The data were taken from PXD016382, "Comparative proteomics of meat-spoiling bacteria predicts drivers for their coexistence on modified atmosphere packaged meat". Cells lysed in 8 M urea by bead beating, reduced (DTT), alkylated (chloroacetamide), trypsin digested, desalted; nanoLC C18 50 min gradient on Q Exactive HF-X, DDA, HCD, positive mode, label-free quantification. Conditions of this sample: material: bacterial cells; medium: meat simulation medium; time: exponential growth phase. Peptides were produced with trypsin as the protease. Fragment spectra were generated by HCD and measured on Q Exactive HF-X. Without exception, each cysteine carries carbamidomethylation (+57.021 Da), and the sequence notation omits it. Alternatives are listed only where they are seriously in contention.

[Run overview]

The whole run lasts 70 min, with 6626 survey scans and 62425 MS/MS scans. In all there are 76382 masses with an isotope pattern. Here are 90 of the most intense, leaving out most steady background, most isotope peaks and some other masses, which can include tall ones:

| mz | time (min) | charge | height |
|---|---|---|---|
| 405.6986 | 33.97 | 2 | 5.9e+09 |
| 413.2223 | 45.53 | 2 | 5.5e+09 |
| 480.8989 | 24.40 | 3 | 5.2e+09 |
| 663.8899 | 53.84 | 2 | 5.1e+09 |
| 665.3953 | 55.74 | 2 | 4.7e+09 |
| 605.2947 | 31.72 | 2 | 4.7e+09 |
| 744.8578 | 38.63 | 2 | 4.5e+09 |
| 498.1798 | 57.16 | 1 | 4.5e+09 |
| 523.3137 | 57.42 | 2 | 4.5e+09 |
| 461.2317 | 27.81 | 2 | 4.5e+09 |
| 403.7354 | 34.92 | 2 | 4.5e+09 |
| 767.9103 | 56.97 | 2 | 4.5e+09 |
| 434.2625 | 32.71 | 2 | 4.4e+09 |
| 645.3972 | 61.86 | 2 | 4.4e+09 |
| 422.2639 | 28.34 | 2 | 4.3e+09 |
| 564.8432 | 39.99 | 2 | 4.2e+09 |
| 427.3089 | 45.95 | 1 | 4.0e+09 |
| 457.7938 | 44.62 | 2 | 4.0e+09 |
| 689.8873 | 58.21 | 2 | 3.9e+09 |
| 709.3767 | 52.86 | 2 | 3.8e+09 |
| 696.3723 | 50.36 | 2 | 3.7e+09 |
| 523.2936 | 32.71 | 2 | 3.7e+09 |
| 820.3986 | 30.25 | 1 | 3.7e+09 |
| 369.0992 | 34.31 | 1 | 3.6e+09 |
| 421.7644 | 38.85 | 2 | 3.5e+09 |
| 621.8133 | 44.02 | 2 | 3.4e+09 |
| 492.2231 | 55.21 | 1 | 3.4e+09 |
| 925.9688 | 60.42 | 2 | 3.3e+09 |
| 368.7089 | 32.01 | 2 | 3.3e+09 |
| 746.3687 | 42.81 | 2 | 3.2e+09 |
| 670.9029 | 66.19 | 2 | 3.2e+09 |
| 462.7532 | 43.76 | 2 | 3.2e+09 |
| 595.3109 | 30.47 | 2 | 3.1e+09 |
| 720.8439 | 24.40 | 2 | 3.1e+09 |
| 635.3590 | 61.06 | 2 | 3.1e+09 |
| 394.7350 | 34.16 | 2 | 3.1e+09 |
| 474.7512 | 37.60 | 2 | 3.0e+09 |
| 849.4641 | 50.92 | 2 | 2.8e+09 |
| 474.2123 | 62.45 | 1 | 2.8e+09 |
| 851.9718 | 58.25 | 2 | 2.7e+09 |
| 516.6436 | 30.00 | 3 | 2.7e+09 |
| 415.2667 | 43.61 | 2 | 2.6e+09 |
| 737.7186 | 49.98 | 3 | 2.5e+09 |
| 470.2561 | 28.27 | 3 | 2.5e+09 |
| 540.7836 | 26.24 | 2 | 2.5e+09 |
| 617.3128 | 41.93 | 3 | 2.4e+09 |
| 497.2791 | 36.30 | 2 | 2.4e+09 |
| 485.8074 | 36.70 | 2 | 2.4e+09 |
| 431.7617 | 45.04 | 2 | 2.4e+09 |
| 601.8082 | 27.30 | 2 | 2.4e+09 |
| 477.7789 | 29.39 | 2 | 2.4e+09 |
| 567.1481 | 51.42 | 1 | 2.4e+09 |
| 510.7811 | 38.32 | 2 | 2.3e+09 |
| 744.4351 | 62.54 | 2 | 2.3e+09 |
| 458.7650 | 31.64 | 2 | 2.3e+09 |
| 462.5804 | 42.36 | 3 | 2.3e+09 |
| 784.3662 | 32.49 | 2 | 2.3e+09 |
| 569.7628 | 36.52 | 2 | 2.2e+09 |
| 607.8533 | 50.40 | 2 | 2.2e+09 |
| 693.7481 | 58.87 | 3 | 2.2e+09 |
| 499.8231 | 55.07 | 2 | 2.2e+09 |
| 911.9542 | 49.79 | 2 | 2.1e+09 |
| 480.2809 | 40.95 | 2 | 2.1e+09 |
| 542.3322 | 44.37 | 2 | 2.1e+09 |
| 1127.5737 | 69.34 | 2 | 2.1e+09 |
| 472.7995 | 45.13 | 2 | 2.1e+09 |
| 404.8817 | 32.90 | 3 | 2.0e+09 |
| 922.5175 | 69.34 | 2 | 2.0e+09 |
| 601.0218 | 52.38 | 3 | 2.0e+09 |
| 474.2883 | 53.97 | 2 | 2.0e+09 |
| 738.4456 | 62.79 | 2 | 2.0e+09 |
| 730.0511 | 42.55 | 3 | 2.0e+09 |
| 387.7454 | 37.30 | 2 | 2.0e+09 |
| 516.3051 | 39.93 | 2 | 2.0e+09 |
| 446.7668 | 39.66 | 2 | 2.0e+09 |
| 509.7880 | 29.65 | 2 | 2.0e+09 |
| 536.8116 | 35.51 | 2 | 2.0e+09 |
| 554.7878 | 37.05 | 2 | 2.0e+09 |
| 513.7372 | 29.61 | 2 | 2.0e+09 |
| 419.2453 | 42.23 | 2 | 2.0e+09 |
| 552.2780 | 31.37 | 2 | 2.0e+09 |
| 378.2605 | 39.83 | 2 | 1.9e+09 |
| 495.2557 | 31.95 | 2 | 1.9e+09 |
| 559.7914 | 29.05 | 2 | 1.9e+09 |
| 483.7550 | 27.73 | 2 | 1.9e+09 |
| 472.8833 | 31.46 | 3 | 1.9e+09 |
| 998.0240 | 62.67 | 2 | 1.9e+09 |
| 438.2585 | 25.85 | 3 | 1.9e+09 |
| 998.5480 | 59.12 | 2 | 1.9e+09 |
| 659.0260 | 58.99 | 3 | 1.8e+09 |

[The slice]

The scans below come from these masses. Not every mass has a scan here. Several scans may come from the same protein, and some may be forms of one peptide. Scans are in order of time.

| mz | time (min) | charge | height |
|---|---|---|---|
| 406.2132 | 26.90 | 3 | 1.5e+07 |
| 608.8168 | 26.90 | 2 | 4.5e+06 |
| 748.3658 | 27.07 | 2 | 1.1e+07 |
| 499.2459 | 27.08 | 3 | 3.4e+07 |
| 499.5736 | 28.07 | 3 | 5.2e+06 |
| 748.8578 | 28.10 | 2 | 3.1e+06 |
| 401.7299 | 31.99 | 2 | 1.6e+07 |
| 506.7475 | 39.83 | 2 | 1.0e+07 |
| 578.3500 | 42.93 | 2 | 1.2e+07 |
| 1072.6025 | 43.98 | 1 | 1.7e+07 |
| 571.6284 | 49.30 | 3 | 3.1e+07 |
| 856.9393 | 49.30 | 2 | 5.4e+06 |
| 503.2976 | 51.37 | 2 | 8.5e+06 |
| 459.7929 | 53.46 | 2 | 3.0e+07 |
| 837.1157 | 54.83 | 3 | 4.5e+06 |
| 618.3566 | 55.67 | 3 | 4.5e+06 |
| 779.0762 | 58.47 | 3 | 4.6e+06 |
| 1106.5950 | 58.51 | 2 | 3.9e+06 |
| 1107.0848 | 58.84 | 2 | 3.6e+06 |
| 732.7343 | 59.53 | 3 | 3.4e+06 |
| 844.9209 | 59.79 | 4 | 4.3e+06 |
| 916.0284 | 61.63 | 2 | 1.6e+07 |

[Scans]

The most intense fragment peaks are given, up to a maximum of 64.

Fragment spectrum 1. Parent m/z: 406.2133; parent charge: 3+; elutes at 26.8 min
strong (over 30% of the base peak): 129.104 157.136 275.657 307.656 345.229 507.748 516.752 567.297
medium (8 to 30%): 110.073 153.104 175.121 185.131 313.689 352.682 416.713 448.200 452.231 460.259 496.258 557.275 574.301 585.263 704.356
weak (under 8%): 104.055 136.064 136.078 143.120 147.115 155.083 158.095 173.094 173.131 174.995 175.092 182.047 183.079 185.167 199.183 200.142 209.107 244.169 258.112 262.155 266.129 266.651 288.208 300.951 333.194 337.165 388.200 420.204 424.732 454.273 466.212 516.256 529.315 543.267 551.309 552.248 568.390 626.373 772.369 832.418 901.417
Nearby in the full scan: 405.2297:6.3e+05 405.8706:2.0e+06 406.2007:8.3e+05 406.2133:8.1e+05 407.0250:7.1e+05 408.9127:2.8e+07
Annotation: y1 = 175.121, y2 = 262.155, y3 = 333.194, y4 = 496.258, y5 = 567.297, y6 = 704.356, y6++ = 352.682, y7++ = 388.200, y8 = 832.418, y8++ = 416.713, y9++ = 452.231, y10++ = 516.752, b2 = 185.131, y1-NH3 = 158.095, y10-H2O++ = 507.748, a2 = 157.136, int. AH = 209.107, int. EAG = 258.112, int. GAH = 266.129, int. AGAH = 337.165, imm. H = 110.073, imm. Y = 136.078
Possible identities:
* AIEAGAHAYASR: very high
From: 3-hydroxy-3-methylglutaryl coenzyme A reductase (RAK27_11090, A0AAW9K3U0)

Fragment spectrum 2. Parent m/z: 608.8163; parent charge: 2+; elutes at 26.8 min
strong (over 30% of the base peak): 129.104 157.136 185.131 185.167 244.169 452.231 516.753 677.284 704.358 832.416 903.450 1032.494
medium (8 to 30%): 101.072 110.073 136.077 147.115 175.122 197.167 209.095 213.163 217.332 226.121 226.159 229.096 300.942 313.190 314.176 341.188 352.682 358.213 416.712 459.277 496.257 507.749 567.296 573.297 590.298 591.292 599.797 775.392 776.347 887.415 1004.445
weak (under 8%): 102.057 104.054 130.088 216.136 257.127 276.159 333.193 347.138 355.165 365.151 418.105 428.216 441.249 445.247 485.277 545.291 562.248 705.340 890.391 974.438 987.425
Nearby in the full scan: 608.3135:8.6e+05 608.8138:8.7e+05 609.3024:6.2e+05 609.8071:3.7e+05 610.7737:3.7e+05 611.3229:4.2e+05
Same neutral mass as scan 1, at another charge and at about the same time. The peaks in common include that scan's y4, y5, y6, y6++, y8, y8++, y9++ and y10++.
Annotation: y1 = 175.122, y3 = 333.193, y4 = 496.257, y5 = 567.296, y6 = 704.358, y6++ = 352.682, y7 = 775.392, y8 = 832.416, y8++ = 416.712, y9 = 903.450, y9++ = 452.231, y10 = 1032.494, y10++ = 516.753, y11++ = 573.297, b2 = 185.131, b3 = 314.176, y10-H2O++ = 507.749, a2 = 157.136, imm. E = 102.057, imm. H = 110.073, imm. Y = 136.077
Possible identities:
* AIEAGAHAYASR: very high
From: 3-hydroxy-3-methylglutaryl coenzyme A reductase (RAK27_11090, A0AAW9K3U0)

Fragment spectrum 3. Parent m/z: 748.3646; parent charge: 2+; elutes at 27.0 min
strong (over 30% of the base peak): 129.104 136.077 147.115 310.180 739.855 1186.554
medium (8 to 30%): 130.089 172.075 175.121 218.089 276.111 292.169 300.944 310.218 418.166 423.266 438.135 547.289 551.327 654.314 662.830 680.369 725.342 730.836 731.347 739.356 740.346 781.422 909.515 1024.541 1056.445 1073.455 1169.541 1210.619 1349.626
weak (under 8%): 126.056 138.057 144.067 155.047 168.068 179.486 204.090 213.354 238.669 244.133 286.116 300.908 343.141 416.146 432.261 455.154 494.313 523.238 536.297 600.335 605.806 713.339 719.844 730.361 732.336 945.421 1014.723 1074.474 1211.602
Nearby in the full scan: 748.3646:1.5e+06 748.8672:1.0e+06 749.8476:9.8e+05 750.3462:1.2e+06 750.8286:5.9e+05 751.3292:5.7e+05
Annotation: y1 = 147.115, y2 = 310.180, y3 = 423.266, y4 = 494.313, y5 = 551.327, y6 = 680.369, y7 = 781.422, y8 = 909.515, y9 = 1024.541, y11 = 1210.619, y11++ = 605.806, y12++ = 662.830, y13++ = 719.844, b2 = 172.075, b3 = 286.116, b4 = 343.141, b11 = 1073.455, b12 = 1186.554, b13 = 1349.626, y1-H2O = 129.104, y1-NH3 = 130.089, y2-H2O = 292.169, y12-NH3++ = 654.314, b2-NH3 = 155.047, b5-NH3 = 455.154, b11-NH3 = 1056.445, b12-NH3 = 1169.541, precursor-H2O++ = 739.356, precursor-NH3++ = 739.855, int. DK = 244.133, int. NGED = 416.146, imm. Y = 136.077
Possible identities:
* GNNGEDKTEGAIYK: very high
From: Lipid II isoglutaminyl synthase (glutamine-hydrolyzing) subunit GatD (gatD, A0AAW9JP94)

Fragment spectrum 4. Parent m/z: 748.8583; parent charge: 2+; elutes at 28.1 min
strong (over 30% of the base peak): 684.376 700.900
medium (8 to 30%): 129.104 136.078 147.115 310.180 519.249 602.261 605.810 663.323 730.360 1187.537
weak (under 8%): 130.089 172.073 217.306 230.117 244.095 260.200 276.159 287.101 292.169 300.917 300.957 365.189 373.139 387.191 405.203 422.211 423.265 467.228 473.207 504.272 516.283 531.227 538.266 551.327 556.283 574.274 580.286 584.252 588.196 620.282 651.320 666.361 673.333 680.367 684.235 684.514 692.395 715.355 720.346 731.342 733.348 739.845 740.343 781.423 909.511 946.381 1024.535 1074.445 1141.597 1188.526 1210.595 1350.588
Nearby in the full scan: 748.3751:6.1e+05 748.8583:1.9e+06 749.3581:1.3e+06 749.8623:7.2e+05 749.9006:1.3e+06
Against scan 3, the neutral mass is about 0.99 Da heavier. Shared peaks include scan 3's y3, y5, y6, y7, y8, y9, y11 and y11++. Moved by the same mass, divided by the ion's charge: that scan's b3 to 287.101, b11 to 1074.445, b12 to 1187.537, b13 to 1350.588, y12++ to 663.323.
Annotation: y1 = 147.115, y2 = 310.180, y3 = 423.265, y5 = 551.327, y6 = 680.367, y7 = 781.423, y8 = 909.511, y9 = 1024.535, y11 = 1210.595, y11++ = 605.810, y12++ = 663.323, y13++ = 720.346, b2 = 172.073, b3 = 287.101, b6 = 588.196, b9 = 946.381, b11 = 1074.445, b12 = 1187.537, b13 = 1350.588, y1-H2O = 129.104, y1-NH3 = 130.089, y2-H2O = 292.169, precursor-H2O++ = 739.845, precursor-NH3++ = 740.343, imm. Y = 136.078
Possible identities:
* GNN(+0.98)GEDKTEGAIYK: very high
From: Lipid II isoglutaminyl synthase (glutamine-hydrolyzing) subunit GatD (gatD, A0AAW9JP94)

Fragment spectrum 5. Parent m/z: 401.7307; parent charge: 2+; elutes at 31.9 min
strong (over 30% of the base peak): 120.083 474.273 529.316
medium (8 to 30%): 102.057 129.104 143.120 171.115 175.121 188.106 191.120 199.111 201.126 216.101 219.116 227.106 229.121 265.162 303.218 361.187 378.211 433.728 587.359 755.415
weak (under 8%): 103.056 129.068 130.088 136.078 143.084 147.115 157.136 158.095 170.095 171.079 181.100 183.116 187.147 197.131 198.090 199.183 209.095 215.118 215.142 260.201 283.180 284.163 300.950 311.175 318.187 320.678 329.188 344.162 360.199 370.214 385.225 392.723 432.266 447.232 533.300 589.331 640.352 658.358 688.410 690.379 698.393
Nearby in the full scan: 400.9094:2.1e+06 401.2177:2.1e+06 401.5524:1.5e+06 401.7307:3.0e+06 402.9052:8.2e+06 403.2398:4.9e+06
Annotation: y1 = 175.121, y3 = 361.187, y4 = 474.273, y5 = 587.359, y6 = 688.410, b2 = 216.101, b3 = 329.188, y1-NH3 = 158.095, y3-NH3 = 344.162, b2-H2O = 198.090, b3-H2O = 311.175, a2 = 188.106, precursor-H2O++ = 392.723
Possible identities:
* NTILADR: very high
From: Lipid II isoglutaminyl synthase (glutamine-hydrolyzing) subunit GatD (gatD, A0AAW9JP94)

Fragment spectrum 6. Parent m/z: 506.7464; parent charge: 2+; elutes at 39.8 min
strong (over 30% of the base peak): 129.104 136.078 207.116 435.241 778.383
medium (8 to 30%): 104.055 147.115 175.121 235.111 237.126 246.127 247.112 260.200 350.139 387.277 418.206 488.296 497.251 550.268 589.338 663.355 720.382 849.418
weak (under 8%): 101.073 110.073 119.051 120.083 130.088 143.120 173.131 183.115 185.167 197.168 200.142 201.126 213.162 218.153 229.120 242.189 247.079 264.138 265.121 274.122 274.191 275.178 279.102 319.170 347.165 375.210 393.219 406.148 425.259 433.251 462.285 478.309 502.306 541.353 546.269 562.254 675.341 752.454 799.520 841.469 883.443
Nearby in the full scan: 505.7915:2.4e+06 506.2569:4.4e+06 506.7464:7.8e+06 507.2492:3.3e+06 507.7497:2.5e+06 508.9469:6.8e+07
Annotation: y1 = 175.121, y3 = 435.241, y4 = 550.268, y5 = 663.355, y6 = 778.383, y7 = 849.418, b2 = 235.111, b3 = 350.139, a2 = 207.116, int. DL-CO = 201.126, int. DL = 229.120, imm. Y = 136.078
Possible identities:
* YADLDPYR: very high
From: 3-hydroxy-3-methylglutaryl coenzyme A reductase (RAK27_11090, A0AAW9K3U0)

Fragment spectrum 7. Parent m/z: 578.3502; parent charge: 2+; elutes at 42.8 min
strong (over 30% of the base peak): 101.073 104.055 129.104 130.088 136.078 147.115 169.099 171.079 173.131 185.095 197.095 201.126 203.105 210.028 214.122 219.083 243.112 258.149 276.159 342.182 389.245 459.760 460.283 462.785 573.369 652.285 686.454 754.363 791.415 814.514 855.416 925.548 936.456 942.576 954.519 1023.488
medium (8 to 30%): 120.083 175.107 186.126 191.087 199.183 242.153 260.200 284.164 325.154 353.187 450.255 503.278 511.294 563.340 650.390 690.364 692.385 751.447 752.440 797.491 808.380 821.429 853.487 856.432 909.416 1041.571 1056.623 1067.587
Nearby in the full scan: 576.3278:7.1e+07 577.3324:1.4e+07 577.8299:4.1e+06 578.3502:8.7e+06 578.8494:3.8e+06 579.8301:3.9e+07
Annotation: y1 = 147.115, y2 = 276.159, y3 = 389.245, y4 = 460.283, y5 = 573.369, y6 = 686.454, y7 = 814.514, y8 = 942.576, y9 = 1056.623, b2 = 214.122, b3 = 342.182, y1-H2O = 129.104, y1-NH3 = 130.088, y2-H2O = 258.149, y7-NH3 = 797.491, y8-NH3 = 925.548, y8-H2O++ = 462.785, b2-NH3 = 197.095, b3-NH3 = 325.154, a2 = 186.126, int. QL = 242.153, int. NQ = 243.112, imm. Q = 101.073
Possible identities:
* VNQQLLAIEK: very high
From: 3-hydroxy-3-methylglutaryl coenzyme A reductase (RAK27_11090, A0AAW9K3U0)

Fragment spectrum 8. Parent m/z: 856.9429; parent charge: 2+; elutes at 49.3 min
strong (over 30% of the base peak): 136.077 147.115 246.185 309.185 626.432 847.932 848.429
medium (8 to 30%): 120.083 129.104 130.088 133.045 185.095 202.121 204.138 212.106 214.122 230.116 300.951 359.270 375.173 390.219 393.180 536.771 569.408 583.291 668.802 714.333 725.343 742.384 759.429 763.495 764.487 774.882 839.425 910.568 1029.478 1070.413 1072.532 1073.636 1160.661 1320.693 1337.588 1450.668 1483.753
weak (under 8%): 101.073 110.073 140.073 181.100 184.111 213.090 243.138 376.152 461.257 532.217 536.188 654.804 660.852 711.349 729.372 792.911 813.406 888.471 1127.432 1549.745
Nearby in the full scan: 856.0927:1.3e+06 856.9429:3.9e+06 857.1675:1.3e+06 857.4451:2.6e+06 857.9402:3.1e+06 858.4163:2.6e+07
Annotation: y1 = 147.115, y2 = 246.185, y3 = 359.270, y5 = 569.408, y6 = 626.432, y7 = 763.495, y8 = 910.568, y9 = 1073.636, y10 = 1160.661, y11 = 1320.693, y11++ = 660.852, y12 = 1483.753, y12++ = 742.384, y13++ = 792.911, b2 = 230.116, b3 = 393.180, y1-H2O = 129.104, y1-NH3 = 130.088, b2-H2O = 212.106, b2-NH3 = 213.090, b3-H2O = 375.173, b3-NH3 = 376.152, b4-NH3 = 536.188, b8-NH3 = 1070.413, b9-NH3 = 1127.432, b11-NH3 = 1337.588, b11-H2O++ = 668.802, b12-NH3 = 1450.668, b12-H2O++ = 725.343, b13-NH3 = 1549.745, b13-H2O++ = 774.882, a1 = 101.073, a2 = 202.121, precursor-H2O++ = 847.932, precursor-NH3++ = 848.429, imm. H = 110.073, imm. F = 120.083, imm. C(cam) = 133.045, imm. Y = 136.077
Possible identities:
* QTYCSYFHGPLLVK: very high
From: Lipid II isoglutaminyl synthase (glutamine-hydrolyzing) subunit GatD (gatD, A0AAW9JP94)

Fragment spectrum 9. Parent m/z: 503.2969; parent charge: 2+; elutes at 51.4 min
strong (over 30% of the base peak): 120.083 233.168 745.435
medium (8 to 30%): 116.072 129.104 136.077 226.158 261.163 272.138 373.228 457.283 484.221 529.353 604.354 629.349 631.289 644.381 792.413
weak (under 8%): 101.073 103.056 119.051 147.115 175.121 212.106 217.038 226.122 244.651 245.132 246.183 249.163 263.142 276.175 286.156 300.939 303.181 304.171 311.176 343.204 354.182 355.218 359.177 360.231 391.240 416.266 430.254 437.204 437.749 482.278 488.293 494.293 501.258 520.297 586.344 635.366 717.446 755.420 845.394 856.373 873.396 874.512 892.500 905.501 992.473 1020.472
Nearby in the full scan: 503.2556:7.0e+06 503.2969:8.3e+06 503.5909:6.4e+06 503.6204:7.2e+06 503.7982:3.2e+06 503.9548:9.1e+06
Annotation: y1 = 175.121, y2 = 303.181, y3 = 416.266, y4 = 529.353, y5 = 644.381, y6 = 745.435, y7 = 892.500, b2 = 261.163, y2-NH3 = 286.156, y7-H2O++ = 437.749, a2 = 233.168, precursor-H2O++ = 494.293, imm. Q = 101.073, imm. F = 120.083
Possible identities:
* LFTDLIQR: very high
From: Gamma-glutamyl-gamma-aminobutyrate hydrolase family protein (RAK27_00410, A0AAW9JNQ5)

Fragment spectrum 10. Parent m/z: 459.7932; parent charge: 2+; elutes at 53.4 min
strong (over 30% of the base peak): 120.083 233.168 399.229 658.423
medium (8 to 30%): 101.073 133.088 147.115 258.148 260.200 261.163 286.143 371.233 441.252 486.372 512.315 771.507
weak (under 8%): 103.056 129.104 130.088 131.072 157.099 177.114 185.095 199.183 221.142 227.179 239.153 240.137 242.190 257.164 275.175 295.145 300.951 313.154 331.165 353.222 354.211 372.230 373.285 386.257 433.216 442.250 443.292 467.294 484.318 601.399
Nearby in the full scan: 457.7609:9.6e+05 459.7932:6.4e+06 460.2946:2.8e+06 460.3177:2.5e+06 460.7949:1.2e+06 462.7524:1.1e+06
Annotation: y1 = 147.115, y2 = 260.200, y3 = 373.285, y4 = 486.372, y5 = 601.399, y6 = 658.423, y7 = 771.507, y7++ = 386.257, b2 = 261.163, b4 = 433.216, y1-H2O = 129.104, y1-NH3 = 130.088, y2-H2O = 242.190, a2 = 233.168, int. II-CO = 199.183, int. II = 227.179, int. IGD = 286.143, int. IGDI = 399.229, imm. F = 120.083
Possible identities:
* FIGDIIIK: very high
From: Lipid II isoglutaminyl synthase (glutamine-hydrolyzing) subunit GatD (gatD, A0AAW9JP94)

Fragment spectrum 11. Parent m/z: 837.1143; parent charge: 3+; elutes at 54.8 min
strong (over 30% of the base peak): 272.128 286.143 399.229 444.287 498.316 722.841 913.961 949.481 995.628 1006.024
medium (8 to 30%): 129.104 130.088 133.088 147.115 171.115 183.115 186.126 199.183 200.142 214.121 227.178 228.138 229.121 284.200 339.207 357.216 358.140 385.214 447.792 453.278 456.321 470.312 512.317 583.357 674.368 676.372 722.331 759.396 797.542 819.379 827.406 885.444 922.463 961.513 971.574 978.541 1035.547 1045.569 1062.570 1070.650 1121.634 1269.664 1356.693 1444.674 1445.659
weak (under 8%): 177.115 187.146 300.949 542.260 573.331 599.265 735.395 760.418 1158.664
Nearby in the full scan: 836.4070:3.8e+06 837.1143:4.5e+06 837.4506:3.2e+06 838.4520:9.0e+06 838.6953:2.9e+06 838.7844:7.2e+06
Annotation: y1 = 147.115, y4 = 444.287, y5 = 573.331, y7 = 759.396, y8 = 922.463, y9 = 1035.547, y11 = 1269.664, y12 = 1356.693, y13++ = 735.395, y16++ = 885.444, y17++ = 913.961, y18++ = 949.481, y19++ = 1006.024, y20++ = 1062.570, b3 = 272.128, b4 = 385.214, y1-H2O = 129.104, y1-NH3 = 130.088, a4 = 357.216, int. GLL = 284.200, int. DGL = 286.143, int. GGQD = 358.140, int. DGLL = 399.229
Possible identities:
* VDGLLLAGGQDISPHLYGEEPSIK via the M+1 peak: very high
From: Gamma-glutamyl-gamma-aminobutyrate hydrolase family protein (RAK27_00410, A0AAW9JNQ5)

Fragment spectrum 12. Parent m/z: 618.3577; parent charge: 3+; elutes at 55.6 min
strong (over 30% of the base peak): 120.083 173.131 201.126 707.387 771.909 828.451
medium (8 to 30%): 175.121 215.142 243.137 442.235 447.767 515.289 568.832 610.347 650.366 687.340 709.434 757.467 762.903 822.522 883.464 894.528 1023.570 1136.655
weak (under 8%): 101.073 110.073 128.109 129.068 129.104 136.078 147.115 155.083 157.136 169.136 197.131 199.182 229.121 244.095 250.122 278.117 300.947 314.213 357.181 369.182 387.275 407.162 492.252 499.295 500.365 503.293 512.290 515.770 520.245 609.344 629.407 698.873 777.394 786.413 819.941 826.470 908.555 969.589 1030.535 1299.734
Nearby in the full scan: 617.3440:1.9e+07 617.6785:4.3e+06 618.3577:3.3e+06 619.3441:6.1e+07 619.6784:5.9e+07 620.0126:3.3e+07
Annotation: y1 = 147.115, y5 = 515.289, y7 = 687.340, y8 = 786.413, y9 = 883.464, y9++ = 442.235, y10 = 1030.535, y10++ = 515.770, b5 = 499.295, b7 = 709.434, b8 = 822.522, b9 = 969.589, y1-H2O = 129.104, y2-NH3 = 201.126, b4-NH3 = 369.182, imm. F = 120.083
Possible identities:
* KAEGIPIIFPVGDPAEAK via the M+1 peak: high
From: Gamma-glutamyl-gamma-aminobutyrate hydrolase family protein (RAK27_00410, A0AAW9JNQ5)

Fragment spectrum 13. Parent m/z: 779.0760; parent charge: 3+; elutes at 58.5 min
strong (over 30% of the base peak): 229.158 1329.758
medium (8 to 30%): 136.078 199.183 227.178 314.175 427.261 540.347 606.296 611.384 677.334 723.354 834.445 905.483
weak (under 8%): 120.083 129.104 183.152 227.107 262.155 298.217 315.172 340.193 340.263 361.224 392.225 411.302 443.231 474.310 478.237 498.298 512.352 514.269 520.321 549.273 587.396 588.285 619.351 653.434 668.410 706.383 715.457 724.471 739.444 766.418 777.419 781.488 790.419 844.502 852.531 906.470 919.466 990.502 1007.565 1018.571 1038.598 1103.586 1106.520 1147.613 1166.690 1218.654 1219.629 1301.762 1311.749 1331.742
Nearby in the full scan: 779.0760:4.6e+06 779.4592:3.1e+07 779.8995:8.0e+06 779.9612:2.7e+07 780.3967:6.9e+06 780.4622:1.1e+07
Annotation: y2 = 262.155, y3 = 361.224, y4 = 474.310, y5 = 587.396, y6 = 715.457, y7 = 844.502, y8 = 1007.565, b5 = 619.351, b6 = 766.418, b9++ = 514.269, imm. F = 120.083, imm. Y = 136.078
Possible identities:
* KYDLVFFGGGQDYEQLIVSR via the M+1 peak: high
From: Lipid II isoglutaminyl synthase (glutamine-hydrolyzing) subunit GatD (gatD, A0AAW9JP94)

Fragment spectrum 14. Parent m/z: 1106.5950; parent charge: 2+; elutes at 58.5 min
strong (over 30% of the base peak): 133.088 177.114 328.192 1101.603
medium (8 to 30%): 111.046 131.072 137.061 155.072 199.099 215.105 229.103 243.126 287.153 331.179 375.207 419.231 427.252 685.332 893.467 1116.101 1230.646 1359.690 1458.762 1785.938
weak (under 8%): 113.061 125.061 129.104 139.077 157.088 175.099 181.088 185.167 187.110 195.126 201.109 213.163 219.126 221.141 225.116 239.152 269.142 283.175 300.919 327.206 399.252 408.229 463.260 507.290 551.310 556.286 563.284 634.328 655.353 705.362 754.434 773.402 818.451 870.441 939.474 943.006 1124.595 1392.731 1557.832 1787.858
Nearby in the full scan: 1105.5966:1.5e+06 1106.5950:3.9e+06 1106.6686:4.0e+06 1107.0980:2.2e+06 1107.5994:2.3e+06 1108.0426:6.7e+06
Annotation: y6 = 563.284, y7 = 634.328, y8 = 705.362, y9 = 818.451, y12 = 1101.603, y12++ = 551.310, y13 = 1230.646, y14 = 1359.690, y15 = 1458.762, y16 = 1557.832, y18 = 1785.938, y18++ = 893.467, y19++ = 943.006, b2 = 215.105, b3 = 328.192, b6 = 655.353, b7 = 754.434, y1-H2O = 129.104, a2 = 187.110, int. PMVVE = 556.286, int. PMVVEE = 685.332
Possible identities:
* DVIVPMVVEEPSVIAASSNGAK: very high
From: 3-hydroxy-3-methylglutaryl coenzyme A reductase (RAK27_11090, A0AAW9K3U0)

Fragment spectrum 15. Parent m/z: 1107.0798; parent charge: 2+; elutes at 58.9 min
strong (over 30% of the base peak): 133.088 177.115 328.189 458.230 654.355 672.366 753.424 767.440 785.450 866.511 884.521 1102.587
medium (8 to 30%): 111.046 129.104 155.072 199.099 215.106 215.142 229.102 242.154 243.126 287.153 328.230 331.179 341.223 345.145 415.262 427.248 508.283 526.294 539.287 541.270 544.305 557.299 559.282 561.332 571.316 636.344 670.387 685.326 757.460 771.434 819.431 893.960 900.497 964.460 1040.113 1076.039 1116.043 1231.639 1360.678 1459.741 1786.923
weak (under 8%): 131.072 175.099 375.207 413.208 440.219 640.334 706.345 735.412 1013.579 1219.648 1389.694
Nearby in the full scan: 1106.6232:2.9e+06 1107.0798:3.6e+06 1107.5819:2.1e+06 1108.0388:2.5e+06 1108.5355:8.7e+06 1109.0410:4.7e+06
Compared with scan 14, this peptide measures about 0.97 Da heavier. Shared peaks include that scan's b2 and b3. Shifted by that mass: that scan's y8 to 706.345, y9 to 819.431, y12 to 1102.587, y13 to 1231.639, y14 to 1360.678.
Annotation: y8 = 706.345, y9 = 819.431, y12 = 1102.587, y13 = 1231.639, y14 = 1360.678, y15 = 1459.741, y18 = 1786.923, y18++ = 893.960, b2 = 215.106, b3 = 328.189, y1-H2O = 129.104, y10-H2O = 900.497
Possible identities:
* DVIVPMVVEEPSVIAASSN(+0.98)GAK: moderate
From: 3-hydroxy-3-methylglutaryl coenzyme A reductase (RAK27_11090, A0AAW9K3U0), if the peptide is right

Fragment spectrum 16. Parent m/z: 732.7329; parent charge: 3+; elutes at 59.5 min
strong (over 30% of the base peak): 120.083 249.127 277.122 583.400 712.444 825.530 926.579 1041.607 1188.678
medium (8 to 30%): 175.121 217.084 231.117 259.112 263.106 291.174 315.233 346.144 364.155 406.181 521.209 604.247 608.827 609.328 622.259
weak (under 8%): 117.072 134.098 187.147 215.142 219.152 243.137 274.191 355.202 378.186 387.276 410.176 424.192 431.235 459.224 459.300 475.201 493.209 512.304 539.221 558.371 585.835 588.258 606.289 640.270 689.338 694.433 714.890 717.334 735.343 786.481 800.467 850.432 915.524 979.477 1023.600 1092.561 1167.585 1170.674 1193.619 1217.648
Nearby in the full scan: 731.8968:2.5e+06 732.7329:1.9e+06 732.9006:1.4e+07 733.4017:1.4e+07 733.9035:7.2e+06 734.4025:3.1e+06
Annotation: y4 = 459.300, y5 = 558.371, y7 = 786.481, y8 = 915.524, b12 = 1167.585
Possible identities:
* SLAIHAGATESEIEEVVAQLK via the M+1 peak: low
From: 3-hydroxy-3-methylglutaryl coenzyme A reductase (RAK27_11090, A0AAW9K3U0), if the peptide is right

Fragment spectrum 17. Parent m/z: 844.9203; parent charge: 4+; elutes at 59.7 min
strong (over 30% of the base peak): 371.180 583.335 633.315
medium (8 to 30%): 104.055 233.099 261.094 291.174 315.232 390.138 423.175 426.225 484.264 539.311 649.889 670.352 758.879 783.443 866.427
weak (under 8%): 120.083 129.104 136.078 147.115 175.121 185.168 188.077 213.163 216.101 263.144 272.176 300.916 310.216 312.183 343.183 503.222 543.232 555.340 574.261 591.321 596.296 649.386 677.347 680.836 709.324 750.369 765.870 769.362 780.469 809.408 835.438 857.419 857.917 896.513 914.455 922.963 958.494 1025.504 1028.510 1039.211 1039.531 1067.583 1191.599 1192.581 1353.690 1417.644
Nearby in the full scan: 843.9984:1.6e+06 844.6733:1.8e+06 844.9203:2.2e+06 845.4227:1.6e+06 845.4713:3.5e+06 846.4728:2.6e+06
Annotation: y1 = 175.121, y2 = 312.183, y3 = 426.225, y4 = 539.311, y5 = 670.352, y6 = 783.443, y9 = 1067.583, y10++ = 591.321, y12 = 1353.690, y12++ = 677.347, y13++ = 758.879, y14++ = 809.408, y15++ = 866.427, y16++ = 922.963, b2 = 261.094, b3 = 390.138, b4 = 503.222, b5 = 574.261, b12 = 1417.644, b12++ = 709.324, b13++ = 765.870, y13-NH3++ = 750.369, y15-H2O++ = 857.419, y15-NH3++ = 857.917, y16-NH3++ = 914.455, a2 = 233.099, imm. M = 104.055, imm. Y = 136.078
Possible identities:
* MEELAVCHLYGNLLNTYGDNGNLLMLNHR via the M+2 peak: very high
From: Lipid II isoglutaminyl synthase (glutamine-hydrolyzing) subunit GatD (gatD, A0AAW9JP94)

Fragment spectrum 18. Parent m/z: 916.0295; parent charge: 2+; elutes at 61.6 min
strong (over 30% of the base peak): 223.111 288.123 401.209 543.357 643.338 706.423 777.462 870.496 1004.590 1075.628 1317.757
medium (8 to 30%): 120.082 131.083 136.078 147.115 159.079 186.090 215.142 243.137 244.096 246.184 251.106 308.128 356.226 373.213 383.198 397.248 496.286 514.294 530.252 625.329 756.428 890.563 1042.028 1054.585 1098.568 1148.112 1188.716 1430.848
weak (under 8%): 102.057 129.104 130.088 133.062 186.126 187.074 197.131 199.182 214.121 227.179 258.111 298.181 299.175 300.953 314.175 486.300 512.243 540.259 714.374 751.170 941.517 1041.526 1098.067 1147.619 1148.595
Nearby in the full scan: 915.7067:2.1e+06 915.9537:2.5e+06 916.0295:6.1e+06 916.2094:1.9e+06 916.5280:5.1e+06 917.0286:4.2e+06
Annotation: y1 = 147.115, y2 = 246.184, y5 = 543.357, y6 = 706.423, y7 = 777.462, y9 = 1004.590, y10 = 1075.628, y11 = 1188.716, y12 = 1317.757, y13 = 1430.848, b2 = 159.079, b3 = 288.123, b4 = 401.209, b5 = 514.294, b6 = 643.338, b7 = 756.428, b10 = 1054.585, y1-H2O = 129.104, y1-NH3 = 130.088, b4-H2O = 383.198, b5-H2O = 496.286, b6-H2O = 625.329, a2 = 131.083, a4 = 373.213, a5 = 486.300, int. AN = 186.090, int. II-CO = 199.182, int. EI-CO = 215.142, int. II = 227.179, int. EI = 243.137, int. PSI = 298.181, int. IAN = 299.175, int. AEI = 314.175, int. PSIV = 397.248, imm. E = 102.057, imm. Y = 136.078
Possible identities:
* SAEIIEIANLAYPSIVK: very high
From: 3-hydroxy-3-methylglutaryl coenzyme A reductase (RAK27_11090, A0AAW9K3U0)

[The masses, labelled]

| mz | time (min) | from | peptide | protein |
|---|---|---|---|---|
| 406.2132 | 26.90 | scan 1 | AIEAGAHAYASR | 3-hydroxy-3-methylglutaryl coenzyme A reductase (A0AAW9K3U0) |
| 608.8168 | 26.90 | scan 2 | AIEAGAHAYASR | 3-hydroxy-3-methylglutaryl coenzyme A reductase (A0AAW9K3U0) |
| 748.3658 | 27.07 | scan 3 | GNNGEDKTEGAIYK | gatD |
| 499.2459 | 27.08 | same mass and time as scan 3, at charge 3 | GNNGEDKTEGAIYK | gatD |
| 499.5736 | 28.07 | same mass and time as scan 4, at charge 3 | GNN(+0.98)GEDKTEGAIYK | gatD |
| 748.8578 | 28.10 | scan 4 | GNN(+0.98)GEDKTEGAIYK | gatD |
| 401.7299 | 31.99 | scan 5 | NTILADR | gatD |
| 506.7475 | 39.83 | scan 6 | YADLDPYR | 3-hydroxy-3-methylglutaryl coenzyme A reductase (A0AAW9K3U0) |
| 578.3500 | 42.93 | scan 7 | VNQQLLAIEK | 3-hydroxy-3-methylglutaryl coenzyme A reductase (A0AAW9K3U0) |
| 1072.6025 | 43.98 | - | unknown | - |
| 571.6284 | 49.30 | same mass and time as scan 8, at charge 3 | QTYCSYFHGPLLVK | gatD |
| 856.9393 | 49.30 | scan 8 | QTYCSYFHGPLLVK | gatD |
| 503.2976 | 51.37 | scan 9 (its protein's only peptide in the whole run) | LFTDLIQR | Gamma-glutamyl-gamma-aminobutyrate hydrolase family protein (A0AAW9JNQ5) (rests on one peptide) |
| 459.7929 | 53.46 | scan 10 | FIGDIIIK | gatD |
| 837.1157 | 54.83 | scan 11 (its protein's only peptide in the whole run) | VDGLLLAGGQDISPHLYGEEPSIK via the M+1 peak | Gamma-glutamyl-gamma-aminobutyrate hydrolase family protein (A0AAW9JNQ5) (rests on one peptide) |
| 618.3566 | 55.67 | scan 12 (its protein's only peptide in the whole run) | KAEGIPIIFPVGDPAEAK via the M+1 peak | Gamma-glutamyl-gamma-aminobutyrate hydrolase family protein (A0AAW9JNQ5) (rests on one peptide) |
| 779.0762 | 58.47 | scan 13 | KYDLVFFGGGQDYEQLIVSR via the M+1 peak | gatD |
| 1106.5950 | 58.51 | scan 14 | DVIVPMVVEEPSVIAASSNGAK | 3-hydroxy-3-methylglutaryl coenzyme A reductase (A0AAW9K3U0) |
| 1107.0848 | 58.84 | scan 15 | DVIVPMVVEEPSVIAASSN(+0.98)GAK (uncertain) | 3-hydroxy-3-methylglutaryl coenzyme A reductase (A0AAW9K3U0), if the peptide is right |
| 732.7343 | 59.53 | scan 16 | SLAIHAGATESEIEEVVAQLK via the M+1 peak (only a guess) | 3-hydroxy-3-methylglutaryl coenzyme A reductase (A0AAW9K3U0), if the peptide is right |
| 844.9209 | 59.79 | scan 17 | MEELAVCHLYGNLLNTYGDNGNLLMLNHR via the M+2 peak | gatD |
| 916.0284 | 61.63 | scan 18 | SAEIIEIANLAYPSIVK | 3-hydroxy-3-methylglutaryl coenzyme A reductase (A0AAW9K3U0) |

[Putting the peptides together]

- Scans 1, 2, 6, 7, 14 and 18: 5 peptides of 3-hydroxy-3-methylglutaryl coenzyme A reductase (RAK27_11090, A0AAW9K3U0). These scans cover residues 72-93, 133-149, 253-260, 285-296 and 339-348 of its 425 residues. Scans 15 and 16 may belong here too.
- Scans 3, 4, 5, 8, 10, 13 and 17: 6 peptides of Lipid II isoglutaminyl synthase (glutamine-hydrolyzing) subunit GatD (gatD, A0AAW9JP94). These scans cover residues 1-29, 52-71, 130-137 and 172-206 of its 219 residues.
- Scans 9, 11 and 12: 3 peptides of Gamma-glutamyl-gamma-aminobutyrate hydrolase family protein (RAK27_00410, A0AAW9JNQ5). These scans cover residues 37-54, 60-83 and 230-237 of its 241 residues.